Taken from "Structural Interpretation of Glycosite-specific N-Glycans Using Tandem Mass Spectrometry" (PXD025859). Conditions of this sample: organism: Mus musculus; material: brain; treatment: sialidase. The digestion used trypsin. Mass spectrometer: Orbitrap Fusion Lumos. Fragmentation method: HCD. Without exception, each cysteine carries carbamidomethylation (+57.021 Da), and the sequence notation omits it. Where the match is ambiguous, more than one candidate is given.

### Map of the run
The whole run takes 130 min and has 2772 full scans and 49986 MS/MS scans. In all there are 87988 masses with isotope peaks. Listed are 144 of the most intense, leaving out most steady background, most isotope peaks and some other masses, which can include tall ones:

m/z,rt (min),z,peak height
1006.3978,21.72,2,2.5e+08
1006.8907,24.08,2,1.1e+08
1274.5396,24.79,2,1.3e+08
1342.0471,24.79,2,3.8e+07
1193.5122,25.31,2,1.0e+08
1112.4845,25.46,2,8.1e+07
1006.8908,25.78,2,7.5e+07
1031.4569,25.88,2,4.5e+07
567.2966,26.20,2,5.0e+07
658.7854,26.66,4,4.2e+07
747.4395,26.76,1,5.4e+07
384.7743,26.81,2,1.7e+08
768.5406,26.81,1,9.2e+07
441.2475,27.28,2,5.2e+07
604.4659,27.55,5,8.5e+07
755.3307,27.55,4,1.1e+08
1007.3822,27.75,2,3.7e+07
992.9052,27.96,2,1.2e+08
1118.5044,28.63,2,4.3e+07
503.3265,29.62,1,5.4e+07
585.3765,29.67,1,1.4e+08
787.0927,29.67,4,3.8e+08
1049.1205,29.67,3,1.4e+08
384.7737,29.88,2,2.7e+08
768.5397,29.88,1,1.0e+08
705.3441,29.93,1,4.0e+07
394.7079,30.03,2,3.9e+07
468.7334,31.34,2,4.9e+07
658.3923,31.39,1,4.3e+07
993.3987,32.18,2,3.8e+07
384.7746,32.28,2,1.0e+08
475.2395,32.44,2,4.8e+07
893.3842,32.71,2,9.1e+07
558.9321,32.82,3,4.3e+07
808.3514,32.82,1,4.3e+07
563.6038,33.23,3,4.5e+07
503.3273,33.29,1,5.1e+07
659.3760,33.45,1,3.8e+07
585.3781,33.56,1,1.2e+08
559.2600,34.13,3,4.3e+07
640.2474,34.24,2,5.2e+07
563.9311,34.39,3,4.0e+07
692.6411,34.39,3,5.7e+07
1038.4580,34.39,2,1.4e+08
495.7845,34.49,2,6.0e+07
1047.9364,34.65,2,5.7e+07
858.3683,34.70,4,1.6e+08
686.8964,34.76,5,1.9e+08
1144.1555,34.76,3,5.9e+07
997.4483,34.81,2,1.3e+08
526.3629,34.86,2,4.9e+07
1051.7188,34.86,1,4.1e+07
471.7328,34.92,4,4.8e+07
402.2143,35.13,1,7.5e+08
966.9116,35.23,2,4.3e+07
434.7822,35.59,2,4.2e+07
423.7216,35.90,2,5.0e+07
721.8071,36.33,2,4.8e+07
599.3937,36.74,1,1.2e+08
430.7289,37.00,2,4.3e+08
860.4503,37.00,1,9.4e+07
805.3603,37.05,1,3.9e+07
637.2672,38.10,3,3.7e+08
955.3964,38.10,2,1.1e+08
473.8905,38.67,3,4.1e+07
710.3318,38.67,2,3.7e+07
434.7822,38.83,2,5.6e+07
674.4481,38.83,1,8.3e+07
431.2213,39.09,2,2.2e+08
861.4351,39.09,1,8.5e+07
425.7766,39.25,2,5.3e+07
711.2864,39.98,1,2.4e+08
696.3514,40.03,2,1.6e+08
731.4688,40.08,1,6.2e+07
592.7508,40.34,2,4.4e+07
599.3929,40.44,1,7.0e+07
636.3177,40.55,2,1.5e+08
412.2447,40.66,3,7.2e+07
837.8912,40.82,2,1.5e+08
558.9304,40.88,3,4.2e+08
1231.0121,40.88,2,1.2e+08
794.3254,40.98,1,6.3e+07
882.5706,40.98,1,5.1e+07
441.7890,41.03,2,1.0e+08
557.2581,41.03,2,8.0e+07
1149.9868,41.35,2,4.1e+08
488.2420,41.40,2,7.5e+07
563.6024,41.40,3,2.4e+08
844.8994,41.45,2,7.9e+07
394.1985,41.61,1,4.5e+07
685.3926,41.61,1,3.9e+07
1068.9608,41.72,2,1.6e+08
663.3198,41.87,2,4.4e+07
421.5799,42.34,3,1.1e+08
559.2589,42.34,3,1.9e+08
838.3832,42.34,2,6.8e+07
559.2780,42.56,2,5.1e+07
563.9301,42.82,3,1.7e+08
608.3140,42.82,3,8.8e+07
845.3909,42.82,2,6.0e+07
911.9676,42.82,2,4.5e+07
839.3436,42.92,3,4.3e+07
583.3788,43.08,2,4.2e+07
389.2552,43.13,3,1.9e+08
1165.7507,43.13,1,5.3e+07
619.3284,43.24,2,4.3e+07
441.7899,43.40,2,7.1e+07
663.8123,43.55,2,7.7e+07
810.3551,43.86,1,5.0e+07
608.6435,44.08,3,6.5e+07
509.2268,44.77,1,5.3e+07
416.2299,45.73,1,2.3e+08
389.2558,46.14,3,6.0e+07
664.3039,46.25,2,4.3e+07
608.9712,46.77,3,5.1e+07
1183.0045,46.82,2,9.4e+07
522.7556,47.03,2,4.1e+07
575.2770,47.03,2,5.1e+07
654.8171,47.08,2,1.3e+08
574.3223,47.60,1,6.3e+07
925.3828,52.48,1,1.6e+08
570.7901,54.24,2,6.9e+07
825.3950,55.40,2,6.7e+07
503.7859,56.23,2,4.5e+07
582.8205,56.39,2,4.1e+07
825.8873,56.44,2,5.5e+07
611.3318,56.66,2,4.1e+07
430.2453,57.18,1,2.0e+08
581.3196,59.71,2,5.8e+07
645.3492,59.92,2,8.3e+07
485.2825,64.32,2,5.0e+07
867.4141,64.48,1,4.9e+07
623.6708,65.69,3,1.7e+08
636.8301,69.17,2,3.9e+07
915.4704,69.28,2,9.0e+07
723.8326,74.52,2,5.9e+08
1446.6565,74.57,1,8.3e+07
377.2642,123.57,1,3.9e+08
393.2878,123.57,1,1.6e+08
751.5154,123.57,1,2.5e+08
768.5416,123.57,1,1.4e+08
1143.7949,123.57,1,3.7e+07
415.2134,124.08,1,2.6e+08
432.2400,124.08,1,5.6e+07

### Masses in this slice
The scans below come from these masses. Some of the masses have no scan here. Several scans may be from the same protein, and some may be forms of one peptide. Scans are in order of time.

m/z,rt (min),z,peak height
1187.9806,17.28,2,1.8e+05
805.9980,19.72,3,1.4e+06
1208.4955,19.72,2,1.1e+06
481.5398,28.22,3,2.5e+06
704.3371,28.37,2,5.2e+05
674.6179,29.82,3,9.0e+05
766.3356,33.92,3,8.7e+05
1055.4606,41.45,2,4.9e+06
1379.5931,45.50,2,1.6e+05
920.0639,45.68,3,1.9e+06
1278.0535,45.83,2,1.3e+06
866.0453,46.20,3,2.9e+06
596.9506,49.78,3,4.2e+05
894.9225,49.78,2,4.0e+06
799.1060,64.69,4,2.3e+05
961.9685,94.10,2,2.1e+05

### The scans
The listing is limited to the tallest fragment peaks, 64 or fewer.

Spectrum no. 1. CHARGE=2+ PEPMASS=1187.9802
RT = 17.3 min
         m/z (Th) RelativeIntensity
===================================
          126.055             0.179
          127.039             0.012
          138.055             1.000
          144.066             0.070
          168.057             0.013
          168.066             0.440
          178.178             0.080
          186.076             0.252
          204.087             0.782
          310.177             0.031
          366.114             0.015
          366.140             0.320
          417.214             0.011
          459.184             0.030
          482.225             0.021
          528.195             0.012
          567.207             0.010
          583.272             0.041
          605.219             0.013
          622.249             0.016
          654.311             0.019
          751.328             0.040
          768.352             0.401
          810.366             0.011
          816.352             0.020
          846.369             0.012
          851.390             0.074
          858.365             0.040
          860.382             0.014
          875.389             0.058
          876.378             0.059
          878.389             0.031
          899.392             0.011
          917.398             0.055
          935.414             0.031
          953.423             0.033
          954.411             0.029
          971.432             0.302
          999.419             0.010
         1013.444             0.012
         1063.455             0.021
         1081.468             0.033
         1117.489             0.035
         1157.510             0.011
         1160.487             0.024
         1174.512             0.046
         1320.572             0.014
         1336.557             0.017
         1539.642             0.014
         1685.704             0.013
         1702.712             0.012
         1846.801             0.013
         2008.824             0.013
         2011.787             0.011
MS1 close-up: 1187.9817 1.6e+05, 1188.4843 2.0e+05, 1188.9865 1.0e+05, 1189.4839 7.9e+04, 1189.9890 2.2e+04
What each peak is: oxonium HexNAc fragment at 138.055, oxonium HexNAc at 204.087, oxonium HexNAc-2H2O at 168.066, Y0 at 768.352, oxonium HexHexNAc at 366.140, Y1 at 971.432, oxonium HexNAc-H2O at 186.076, oxonium HexNAc fragment at 144.066, Y2 at 1174.512, y5 at 583.272, Y1+Fuc at 1117.489, y2 at 310.177, b5 at 459.184, y4 at 482.225, y6 at 654.311, Y3 at 1336.557, b6 at 622.249, Y2+Fuc at 1320.572, b6-17 at 605.219, oxonium Hex2HexNAc at 528.195
Top candidate: N[Glycan:HexNAc4Hex4Fuc1]ATGDYK (prob. 90%)
Protein: CD166 antigen (Alcam, Q61490)

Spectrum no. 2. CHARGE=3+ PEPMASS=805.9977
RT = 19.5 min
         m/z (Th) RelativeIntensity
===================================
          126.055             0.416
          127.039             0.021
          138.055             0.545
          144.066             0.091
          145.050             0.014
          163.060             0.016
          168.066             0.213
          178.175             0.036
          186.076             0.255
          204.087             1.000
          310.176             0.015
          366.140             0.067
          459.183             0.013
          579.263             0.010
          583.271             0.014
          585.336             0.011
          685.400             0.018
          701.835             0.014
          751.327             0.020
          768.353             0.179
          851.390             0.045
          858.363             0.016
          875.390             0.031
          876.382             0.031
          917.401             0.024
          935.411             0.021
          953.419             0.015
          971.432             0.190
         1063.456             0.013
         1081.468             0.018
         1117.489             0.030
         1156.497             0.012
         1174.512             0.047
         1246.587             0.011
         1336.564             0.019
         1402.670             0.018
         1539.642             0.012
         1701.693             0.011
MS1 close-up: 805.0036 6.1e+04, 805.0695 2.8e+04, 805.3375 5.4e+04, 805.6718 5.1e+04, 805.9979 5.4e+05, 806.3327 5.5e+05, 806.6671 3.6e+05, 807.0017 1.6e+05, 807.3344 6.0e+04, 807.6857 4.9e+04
What each peak is: oxonium HexNAc at 204.087, oxonium HexNAc fragment at 138.055, oxonium HexNAc-H2O at 186.076, oxonium HexNAc-2H2O at 168.066, Y1 at 971.432, Y0 at 768.353, oxonium HexNAc fragment at 144.066, oxonium HexHexNAc at 366.140, Y2 at 1174.512, Y1+Fuc at 1117.489, Y3 at 1336.564, y2 at 310.176, y5 at 583.271, b5 at 459.183
Top candidate: N[Glycan:HexNAc5Hex3Fuc1]ATGDYK (prob. 90%)
Protein: CD166 antigen (Alcam, Q61490)

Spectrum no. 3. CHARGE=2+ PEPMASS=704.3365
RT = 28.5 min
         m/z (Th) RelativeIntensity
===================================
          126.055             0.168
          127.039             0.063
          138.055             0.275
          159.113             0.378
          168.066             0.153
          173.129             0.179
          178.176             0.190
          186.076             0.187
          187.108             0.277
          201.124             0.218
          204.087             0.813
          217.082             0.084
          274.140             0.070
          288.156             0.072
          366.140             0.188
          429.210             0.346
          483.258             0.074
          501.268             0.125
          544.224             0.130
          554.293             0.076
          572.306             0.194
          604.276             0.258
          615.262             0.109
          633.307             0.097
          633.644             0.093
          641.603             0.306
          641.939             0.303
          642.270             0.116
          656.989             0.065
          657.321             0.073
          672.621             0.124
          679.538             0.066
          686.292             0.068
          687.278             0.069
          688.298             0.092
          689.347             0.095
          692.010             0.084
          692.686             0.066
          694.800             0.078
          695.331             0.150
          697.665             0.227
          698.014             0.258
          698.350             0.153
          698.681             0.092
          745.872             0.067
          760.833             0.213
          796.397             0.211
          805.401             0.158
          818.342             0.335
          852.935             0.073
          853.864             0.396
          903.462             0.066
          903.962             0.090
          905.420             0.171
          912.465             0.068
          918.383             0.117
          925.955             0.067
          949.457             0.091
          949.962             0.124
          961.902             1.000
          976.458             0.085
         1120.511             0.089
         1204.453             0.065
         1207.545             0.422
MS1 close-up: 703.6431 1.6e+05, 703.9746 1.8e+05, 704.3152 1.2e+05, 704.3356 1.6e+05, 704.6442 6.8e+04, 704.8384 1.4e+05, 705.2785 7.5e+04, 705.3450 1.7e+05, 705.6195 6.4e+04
What each peak is: y12 at 1207.545, y12^2 at 604.276, b2 at 201.124, a2 at 173.129, y8 at 905.420, precursor-18^2 at 695.331, y6 at 689.347, y11 at 1120.511, y9 at 976.458, b3 at 288.156
Top candidate: TVSGSASEANVEEK (prob. 75%)
Protein: Unconventional myosin-Va (Myo5a, Q99104), if the peptide is right

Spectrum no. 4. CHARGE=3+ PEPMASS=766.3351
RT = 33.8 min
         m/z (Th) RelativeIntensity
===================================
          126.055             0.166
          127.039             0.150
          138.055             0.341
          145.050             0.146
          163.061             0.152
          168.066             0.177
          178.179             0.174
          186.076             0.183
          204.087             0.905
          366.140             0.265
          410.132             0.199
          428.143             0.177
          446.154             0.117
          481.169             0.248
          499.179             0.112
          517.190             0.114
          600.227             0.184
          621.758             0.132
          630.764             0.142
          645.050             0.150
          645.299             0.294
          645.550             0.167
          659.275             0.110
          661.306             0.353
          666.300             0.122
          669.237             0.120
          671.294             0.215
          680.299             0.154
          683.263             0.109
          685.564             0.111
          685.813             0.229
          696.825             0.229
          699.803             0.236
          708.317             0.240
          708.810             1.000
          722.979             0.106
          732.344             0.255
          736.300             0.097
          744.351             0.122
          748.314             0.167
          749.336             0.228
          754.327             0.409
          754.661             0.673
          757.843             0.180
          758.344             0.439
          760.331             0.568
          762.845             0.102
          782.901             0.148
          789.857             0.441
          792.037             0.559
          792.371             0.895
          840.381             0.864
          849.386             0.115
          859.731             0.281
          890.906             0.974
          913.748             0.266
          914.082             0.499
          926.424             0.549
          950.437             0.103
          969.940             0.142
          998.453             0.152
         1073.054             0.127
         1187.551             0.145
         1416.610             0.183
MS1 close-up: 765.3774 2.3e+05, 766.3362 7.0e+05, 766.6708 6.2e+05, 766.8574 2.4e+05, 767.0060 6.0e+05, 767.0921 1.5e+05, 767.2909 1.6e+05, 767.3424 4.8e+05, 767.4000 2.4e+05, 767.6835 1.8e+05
What each peak is: y17^2 at 890.906, y16^2 at 840.381, precursor-18^3 at 760.331, y18^2 at 926.424, y15^2 at 789.857, y12^2 at 661.306, y14^2 at 732.344, y13^2 at 696.825, b7-18 at 600.227, b5-18 at 428.143, y20^2 at 998.453, y19^2 at 969.940, b5 at 446.154, b6 at 517.190, b6-18 at 499.179
Top candidate: EGDGSATTDAAPATS[Phospho]PKAEEPSK (prob. 45%) / EGDGSATTDAAPATSPKAEEPS[Phospho]K (prob. 30%) / EGDGSATTDAAPAT[Phospho]SPKAEEPSK (prob. 10%)
Localization is not certain.
Protein: Neuromodulin (Gap43, P06837)

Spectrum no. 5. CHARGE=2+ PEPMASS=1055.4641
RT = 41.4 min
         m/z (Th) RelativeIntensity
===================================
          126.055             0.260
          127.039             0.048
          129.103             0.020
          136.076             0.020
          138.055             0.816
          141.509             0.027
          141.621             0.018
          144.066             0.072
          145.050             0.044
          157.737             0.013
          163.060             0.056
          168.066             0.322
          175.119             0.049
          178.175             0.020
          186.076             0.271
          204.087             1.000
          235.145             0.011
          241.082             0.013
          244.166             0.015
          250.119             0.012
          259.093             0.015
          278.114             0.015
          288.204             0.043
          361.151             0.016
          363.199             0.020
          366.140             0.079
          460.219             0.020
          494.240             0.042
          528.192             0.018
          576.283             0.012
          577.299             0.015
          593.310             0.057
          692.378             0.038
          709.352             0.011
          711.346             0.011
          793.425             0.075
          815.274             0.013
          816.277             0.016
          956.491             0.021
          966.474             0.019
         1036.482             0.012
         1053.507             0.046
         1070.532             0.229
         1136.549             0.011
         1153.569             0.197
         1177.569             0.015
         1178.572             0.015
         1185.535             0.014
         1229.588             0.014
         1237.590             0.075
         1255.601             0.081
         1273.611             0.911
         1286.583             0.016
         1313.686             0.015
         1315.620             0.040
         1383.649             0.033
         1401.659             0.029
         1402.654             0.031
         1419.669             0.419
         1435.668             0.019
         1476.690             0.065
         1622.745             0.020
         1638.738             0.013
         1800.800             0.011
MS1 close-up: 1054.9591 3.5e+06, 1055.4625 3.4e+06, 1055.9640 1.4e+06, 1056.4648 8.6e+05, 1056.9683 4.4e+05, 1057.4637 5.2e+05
What each peak is: oxonium HexNAc at 204.087, Y1 at 1273.611, oxonium HexNAc fragment at 138.055, Y1+Fuc at 1419.669, oxonium HexNAc-2H2O at 168.066, oxonium HexNAc-H2O at 186.076, Y0 at 1070.532, oxonium HexHexNAc at 366.140, y7 at 793.425, oxonium HexNAc fragment at 144.066, Y2 at 1476.690, y5 at 593.310, y1 at 175.119, y4 at 494.240, y6 at 692.378, y8 at 956.491, b4-18 at 460.219, Y2+Fuc at 1622.745, y3 at 363.199, immonium Y at 136.076, oxonium Hex2HexNAc at 528.192, b3-18 at 361.151, b2 at 278.114, b5 at 577.299, Y3 at 1638.738, y5-17 at 576.283, a2 at 250.119, Y4 at 1800.800
Top candidate: N[Glycan:HexNAc2Hex3Fuc1]YTVVMSTR isolated at M+1 (prob. 90%)
Protein: Mammalian ependymin-related protein 1 (Epdr1, Q99M71)

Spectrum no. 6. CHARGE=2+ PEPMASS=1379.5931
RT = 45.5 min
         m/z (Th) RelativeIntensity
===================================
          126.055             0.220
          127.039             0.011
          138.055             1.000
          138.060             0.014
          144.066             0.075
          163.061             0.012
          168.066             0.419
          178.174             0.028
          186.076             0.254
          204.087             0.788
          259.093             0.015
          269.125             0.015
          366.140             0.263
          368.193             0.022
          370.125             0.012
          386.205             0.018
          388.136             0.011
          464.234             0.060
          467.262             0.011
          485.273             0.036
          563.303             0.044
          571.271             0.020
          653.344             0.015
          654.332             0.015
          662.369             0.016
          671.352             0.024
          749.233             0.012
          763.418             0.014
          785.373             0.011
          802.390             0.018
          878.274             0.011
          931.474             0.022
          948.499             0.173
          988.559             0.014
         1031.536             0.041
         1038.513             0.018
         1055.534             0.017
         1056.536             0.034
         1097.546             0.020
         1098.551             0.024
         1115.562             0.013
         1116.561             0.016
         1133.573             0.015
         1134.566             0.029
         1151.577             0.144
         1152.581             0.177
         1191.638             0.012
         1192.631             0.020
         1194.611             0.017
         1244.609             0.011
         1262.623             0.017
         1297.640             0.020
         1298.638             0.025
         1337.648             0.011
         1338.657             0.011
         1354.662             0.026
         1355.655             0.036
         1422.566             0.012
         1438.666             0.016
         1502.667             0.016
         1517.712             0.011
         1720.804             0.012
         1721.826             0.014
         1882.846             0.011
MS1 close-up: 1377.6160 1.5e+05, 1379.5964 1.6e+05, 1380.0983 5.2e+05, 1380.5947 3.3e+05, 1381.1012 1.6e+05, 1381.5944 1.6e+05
What each peak is: oxonium HexNAc fragment at 138.055, oxonium HexNAc at 204.087, oxonium HexNAc-2H2O at 168.066, oxonium HexHexNAc at 366.140, oxonium HexNAc-H2O at 186.076, Y1+i at 1152.581, Y0 at 948.499, Y1 at 1151.577, oxonium HexNAc fragment at 144.066, y3 at 464.234, y4 at 563.303, b5 at 485.273, Y2+i at 1355.655, Y2 at 1354.662, Y1+Fuc+i at 1298.638, b6 at 671.352, b4-18 at 368.193, Y1+Fuc at 1297.640, b7 at 802.390, b4 at 386.205, y5 at 662.369, b6-17 at 654.332, b6-18 at 653.344, b3-18 at 269.125, y6 at 763.418, b5-18 at 467.262, b7-17 at 785.373
Top candidate: N[Glycan:HexNAc5Hex4Fuc1]ATVVWMK (prob. 90%)
Protein: CD166 antigen (Alcam, Q61490)

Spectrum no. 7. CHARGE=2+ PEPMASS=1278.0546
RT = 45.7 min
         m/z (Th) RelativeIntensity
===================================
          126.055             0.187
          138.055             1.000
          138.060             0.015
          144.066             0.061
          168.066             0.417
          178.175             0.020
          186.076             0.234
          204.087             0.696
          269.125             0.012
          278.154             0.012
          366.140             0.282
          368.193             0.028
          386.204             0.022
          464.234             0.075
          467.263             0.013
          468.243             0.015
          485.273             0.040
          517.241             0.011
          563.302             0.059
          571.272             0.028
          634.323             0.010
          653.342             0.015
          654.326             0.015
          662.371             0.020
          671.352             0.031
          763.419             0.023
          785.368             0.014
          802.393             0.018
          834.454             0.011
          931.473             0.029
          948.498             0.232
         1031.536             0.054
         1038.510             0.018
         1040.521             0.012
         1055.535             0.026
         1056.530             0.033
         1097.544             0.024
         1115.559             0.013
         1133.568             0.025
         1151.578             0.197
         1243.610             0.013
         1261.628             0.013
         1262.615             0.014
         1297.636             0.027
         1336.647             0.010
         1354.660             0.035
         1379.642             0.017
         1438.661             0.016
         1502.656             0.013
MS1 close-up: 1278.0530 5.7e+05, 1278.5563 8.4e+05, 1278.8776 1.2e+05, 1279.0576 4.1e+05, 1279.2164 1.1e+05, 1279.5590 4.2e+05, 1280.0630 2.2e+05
What each peak is: oxonium HexNAc fragment at 138.055, oxonium HexNAc at 204.087, oxonium HexNAc-2H2O at 168.066, oxonium HexHexNAc at 366.140, oxonium HexNAc-H2O at 186.076, Y0 at 948.498, Y1 at 1151.578, y3 at 464.234, oxonium HexNAc fragment at 144.066, y4 at 563.302, b5 at 485.273, Y2 at 1354.660, b6 at 671.352, b4-18 at 368.193, Y1+Fuc at 1297.636, y6 at 763.419, b4 at 386.204, y5 at 662.371, b7 at 802.393, b6-18 at 653.342, b6-17 at 654.326, b5-17 at 468.243, b7-17 at 785.368, b5-18 at 467.263, b3-18 at 269.125, y2 at 278.154, y7 at 834.454
Top candidate: NATVVWMK with an N-glycan of about 1607 Da, composition not settled (prob. 90%)
Protein: CD166 antigen (Alcam, Q61490)

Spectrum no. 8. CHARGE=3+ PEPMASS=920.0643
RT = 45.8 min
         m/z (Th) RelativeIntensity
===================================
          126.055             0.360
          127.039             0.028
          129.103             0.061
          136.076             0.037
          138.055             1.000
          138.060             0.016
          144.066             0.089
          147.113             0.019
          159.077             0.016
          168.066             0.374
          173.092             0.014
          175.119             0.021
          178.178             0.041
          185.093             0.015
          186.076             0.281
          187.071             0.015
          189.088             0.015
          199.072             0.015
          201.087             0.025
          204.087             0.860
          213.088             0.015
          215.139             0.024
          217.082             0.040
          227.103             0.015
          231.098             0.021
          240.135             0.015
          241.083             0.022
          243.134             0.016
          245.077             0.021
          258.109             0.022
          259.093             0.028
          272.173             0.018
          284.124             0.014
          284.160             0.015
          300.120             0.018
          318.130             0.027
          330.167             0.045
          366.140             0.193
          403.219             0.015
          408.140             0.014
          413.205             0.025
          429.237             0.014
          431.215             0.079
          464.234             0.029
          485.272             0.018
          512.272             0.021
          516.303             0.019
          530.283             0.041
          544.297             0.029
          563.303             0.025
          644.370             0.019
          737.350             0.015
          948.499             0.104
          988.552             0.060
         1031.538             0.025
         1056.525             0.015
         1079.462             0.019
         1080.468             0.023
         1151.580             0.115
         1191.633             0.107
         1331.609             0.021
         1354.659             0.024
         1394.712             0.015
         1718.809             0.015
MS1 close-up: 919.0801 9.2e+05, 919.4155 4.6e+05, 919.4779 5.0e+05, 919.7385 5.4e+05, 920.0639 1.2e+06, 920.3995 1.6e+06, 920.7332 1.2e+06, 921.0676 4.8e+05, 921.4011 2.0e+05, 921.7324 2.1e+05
What each peak is: oxonium HexNAc fragment at 138.055, oxonium HexNAc at 204.087, oxonium HexNAc-2H2O at 168.066, oxonium HexNAc-H2O at 186.076, oxonium HexHexNAc at 366.140, Y1 at 1151.580, Y0 at 948.499, oxonium HexNAc fragment at 144.066, y1-18 at 129.103, y3 at 464.234, y4 at 563.303, Y2 at 1354.659, y1 at 147.113, b5 at 485.272, int(AT) at 173.092
Top candidate: N[Glycan:HexNAc5Hex4Fuc1]ATVVWMK (prob. 90%)
Protein: CD166 antigen (Alcam, Q61490)

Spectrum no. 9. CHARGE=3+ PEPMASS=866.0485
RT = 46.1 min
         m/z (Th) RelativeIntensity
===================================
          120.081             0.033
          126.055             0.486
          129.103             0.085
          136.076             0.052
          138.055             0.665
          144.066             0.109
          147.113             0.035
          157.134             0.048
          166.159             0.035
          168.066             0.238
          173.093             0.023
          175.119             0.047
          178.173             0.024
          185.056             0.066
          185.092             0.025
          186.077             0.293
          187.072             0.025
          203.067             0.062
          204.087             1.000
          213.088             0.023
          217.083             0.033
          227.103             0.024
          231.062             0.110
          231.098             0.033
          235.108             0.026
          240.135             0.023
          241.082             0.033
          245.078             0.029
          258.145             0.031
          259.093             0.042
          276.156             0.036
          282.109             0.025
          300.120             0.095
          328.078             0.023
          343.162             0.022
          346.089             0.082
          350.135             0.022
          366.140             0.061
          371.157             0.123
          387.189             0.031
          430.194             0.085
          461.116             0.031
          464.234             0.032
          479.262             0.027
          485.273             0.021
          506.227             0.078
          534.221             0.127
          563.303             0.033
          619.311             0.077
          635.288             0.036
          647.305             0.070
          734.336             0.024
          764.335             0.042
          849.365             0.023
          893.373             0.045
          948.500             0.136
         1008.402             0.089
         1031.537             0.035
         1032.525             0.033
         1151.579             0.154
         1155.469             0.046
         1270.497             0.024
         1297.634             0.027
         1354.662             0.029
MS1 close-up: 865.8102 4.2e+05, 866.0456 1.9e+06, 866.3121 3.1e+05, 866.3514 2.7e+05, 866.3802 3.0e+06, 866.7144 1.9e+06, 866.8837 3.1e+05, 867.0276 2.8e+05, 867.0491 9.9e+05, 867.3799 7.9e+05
What each peak is: oxonium HexNAc at 204.087, oxonium HexNAc fragment at 138.055, oxonium HexNAc-H2O at 186.077, oxonium HexNAc-2H2O at 168.066, Y1 at 1151.579, Y0 at 948.500, oxonium HexNAc fragment at 144.066, y1-18 at 129.103, oxonium HexHexNAc at 366.140, y1 at 147.113, y4 at 563.303, y3 at 464.234, Y2 at 1354.662, Y1+Fuc at 1297.634, int(AT) at 173.093, b5 at 485.273
Top candidate: NATVVWMK carrying about 1648 Da of N-glycan of unsettled composition (prob. 90%)
Protein: CD166 antigen (Alcam, Q61490)

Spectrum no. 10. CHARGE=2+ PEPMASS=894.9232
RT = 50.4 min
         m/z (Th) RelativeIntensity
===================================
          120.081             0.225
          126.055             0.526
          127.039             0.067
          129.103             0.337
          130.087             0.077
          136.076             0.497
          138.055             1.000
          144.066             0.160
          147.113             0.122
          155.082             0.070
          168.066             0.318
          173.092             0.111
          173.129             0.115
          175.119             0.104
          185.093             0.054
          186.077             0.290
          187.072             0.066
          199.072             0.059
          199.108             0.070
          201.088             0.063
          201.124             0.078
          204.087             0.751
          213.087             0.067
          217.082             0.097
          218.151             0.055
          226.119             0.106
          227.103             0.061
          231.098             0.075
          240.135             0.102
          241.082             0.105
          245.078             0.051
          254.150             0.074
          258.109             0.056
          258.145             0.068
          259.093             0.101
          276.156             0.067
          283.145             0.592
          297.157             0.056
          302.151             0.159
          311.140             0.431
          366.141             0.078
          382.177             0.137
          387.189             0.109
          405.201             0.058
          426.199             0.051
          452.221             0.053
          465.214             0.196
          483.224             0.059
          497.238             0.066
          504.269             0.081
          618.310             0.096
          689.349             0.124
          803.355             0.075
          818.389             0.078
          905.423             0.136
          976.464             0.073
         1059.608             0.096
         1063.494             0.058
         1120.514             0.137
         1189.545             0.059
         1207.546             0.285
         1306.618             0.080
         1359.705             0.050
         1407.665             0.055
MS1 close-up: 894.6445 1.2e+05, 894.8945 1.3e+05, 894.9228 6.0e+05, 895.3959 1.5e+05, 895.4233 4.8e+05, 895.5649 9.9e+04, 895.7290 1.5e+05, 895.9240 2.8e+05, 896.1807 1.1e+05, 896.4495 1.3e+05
What each peak is: a2 at 283.145, immonium Y at 136.076, b2 at 311.140, y1-18 at 129.103, y12 at 1207.546, immonium F at 120.081, b4-18 at 465.214, b3 at 382.177, y11 at 1120.514, y8 at 905.423, y6 at 689.349, y1 at 147.113, y3-18 at 387.189, y5 at 618.310, y4 at 504.269, y13 at 1306.618, y7 at 818.389, y1-17 at 130.087, y9 at 976.464, y2-18 at 258.145, y2 at 276.156, y12-18 at 1189.545, b4 at 483.224, y3 at 405.201, y10 at 1063.494, y14 at 1407.665
Top candidate: YFATVSGSASEANVEEK (prob. 99%)
Protein: Unconventional myosin-Va (Myo5a, Q99104)

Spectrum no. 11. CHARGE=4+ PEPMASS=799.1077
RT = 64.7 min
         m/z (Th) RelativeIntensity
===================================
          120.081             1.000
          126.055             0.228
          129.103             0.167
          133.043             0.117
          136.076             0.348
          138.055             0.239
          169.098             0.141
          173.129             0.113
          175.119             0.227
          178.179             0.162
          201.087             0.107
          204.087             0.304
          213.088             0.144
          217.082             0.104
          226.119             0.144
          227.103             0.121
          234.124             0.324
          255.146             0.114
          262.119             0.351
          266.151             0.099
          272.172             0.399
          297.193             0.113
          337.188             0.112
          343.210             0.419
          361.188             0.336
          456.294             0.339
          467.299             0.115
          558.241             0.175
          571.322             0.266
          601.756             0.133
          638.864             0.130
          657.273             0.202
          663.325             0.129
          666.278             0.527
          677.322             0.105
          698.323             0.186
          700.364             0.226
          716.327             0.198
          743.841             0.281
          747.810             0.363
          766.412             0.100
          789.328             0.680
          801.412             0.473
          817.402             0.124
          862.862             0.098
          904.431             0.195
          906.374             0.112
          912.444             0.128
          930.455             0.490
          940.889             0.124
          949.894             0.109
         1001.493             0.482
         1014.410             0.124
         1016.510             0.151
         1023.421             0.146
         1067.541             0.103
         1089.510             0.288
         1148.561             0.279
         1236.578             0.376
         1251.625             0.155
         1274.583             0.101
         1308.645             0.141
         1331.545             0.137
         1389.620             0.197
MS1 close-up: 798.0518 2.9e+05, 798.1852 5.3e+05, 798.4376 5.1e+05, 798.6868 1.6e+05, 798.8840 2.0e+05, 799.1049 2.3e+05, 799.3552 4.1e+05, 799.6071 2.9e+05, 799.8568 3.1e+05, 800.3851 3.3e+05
What each peak is: immonium F at 120.081, b14-18^2 at 789.328, b12^2 at 666.278, y8 at 930.455, y9 at 1001.493, y7 at 801.412, y3 at 343.210, y2 at 272.172, b13^2 at 747.810, immonium Y at 136.076, y4 at 456.294, y10 at 1148.561, y5 at 571.322, y1 at 175.119, y6 at 700.364, b12-18^2 at 657.273, b6 at 698.323, b10^2 at 558.241, b18^2 at 1023.421, int(AP) at 169.098, b12 at 1331.545, b11^2 at 601.756, y8-18 at 912.444, b18-18^2 at 1014.410, y2-17 at 255.146, b16-18^2 at 906.374, b17-18^2 at 949.894, int(AE) at 201.087, int(TD) at 217.082, b15-18^2 at 862.862
Top candidate: RTDSTHSSNESEYTFSSEFAETEDIAPR (prob. 99%)
Protein: Unconventional myosin-Va (Myo5a, Q99104)

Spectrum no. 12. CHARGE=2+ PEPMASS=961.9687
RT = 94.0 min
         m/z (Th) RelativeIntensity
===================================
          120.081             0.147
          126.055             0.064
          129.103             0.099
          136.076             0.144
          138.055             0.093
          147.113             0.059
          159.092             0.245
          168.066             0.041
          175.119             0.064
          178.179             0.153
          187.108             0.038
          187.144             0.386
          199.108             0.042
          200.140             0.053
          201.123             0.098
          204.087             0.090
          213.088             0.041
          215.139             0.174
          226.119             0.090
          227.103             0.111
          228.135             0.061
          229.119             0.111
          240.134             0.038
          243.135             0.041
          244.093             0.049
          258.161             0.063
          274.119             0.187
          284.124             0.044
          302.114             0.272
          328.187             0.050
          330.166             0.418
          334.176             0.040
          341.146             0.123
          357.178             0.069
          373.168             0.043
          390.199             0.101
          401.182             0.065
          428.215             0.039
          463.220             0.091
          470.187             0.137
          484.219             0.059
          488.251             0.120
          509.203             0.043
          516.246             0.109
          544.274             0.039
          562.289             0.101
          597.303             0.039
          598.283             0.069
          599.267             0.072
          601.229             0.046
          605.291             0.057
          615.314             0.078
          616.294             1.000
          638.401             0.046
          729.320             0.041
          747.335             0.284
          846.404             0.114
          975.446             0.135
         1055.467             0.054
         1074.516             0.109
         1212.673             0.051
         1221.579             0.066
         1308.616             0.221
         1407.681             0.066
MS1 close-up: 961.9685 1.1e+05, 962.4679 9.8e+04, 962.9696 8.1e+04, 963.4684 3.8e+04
What each peak is: y5 at 616.294, b3 at 330.166, a2 at 187.144, y6 at 747.335, int(DW) at 302.114, immonium W at 159.092, y11 at 1308.616, int(DW-28) at 274.119, b2 at 215.139, immonium F at 120.081, int(PQ[Deamidated]NQ[Deamidated]) at 470.187, y8 at 975.446, int(PQ[Deamidated]N) at 341.146, a4 at 488.251, y7 at 846.404, int(PQ[Deamidated]) at 227.103, int(ID) at 229.119, y9 at 1074.516, b4 at 516.246, y3 at 390.199, y1-18 at 129.103, int(ID-28) at 201.123, int(SFVE) at 463.220, b5 at 615.314, y5-17 at 599.267, y10 at 1221.579, y12 at 1407.681, int(DWV) at 401.182, y1 at 147.113, int(VEV) at 328.187, int(Q[Deamidated]N) at 244.093, y3-17 at 373.168, int(PQ[Deamidated]-28) at 199.108, int(VSF) at 334.176, b5-18 at 597.303, int(VS) at 187.108
Top candidate: TIDWVSFVEVMPQ[Deamidated]NQ[Deamidated]K (prob. 90%) / TIDWVSFVEVMPQ[Deamidated]N[Deamidated]QK (prob. 5%)
Localization is not certain.
Protein: ATP synthase peripheral stalk subunit d, mitochondrial (Atp5pd, Q9DCX2)

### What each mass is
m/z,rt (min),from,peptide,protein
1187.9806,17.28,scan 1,N[Glycan:HexNAc4Hex4Fuc1]ATGDYK,Alcam
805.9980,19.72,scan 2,N[Glycan:HexNAc5Hex3Fuc1]ATGDYK,Alcam
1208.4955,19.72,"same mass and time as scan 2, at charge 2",N[Glycan:HexNAc5Hex3Fuc1]ATGDYK,Alcam
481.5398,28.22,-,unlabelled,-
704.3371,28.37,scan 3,TVSGSASEANVEEK (uncertain),"Myo5a, if the peptide is right"
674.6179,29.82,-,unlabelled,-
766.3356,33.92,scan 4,EGDGSATTDAAPATS[Phospho]PKAEEPSK (site uncertain),Gap43
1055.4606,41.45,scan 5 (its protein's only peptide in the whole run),N[Glycan:HexNAc2Hex3Fuc1]YTVVMSTR isolated at M+1,Epdr1 (rests on one peptide)
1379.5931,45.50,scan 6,N[Glycan:HexNAc5Hex4Fuc1]ATVVWMK,Alcam
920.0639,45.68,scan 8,N[Glycan:HexNAc5Hex4Fuc1]ATVVWMK,Alcam
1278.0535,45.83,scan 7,"NATVVWMK with an N-glycan of about 1607 Da, composition not settled",Alcam
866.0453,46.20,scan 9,"NATVVWMK with an N-glycan of about 1648 Da, composition not settled",Alcam
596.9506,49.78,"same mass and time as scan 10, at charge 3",YFATVSGSASEANVEEK,Myo5a
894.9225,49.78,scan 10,YFATVSGSASEANVEEK,Myo5a
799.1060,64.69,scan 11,RTDSTHSSNESEYTFSSEFAETEDIAPR,Myo5a
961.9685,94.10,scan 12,TIDWVSFVEVMPQ[Deamidated]NQ[Deamidated]K (site uncertain),Atp5pd

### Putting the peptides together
- Scans 1, 2, 6, 7, 8 and 9: 2 peptides of CD166 antigen (Alcam, Q61490). These scans cover residues 306-312 and 361-368 of its 583 residues.
- Scans 10 and 11: 2 peptides of Unconventional myosin-Va (Myo5a, Q99104). These scans cover residues 179-195 and 1112-1139 of its 1853 residues. Scan 3 may belong here too.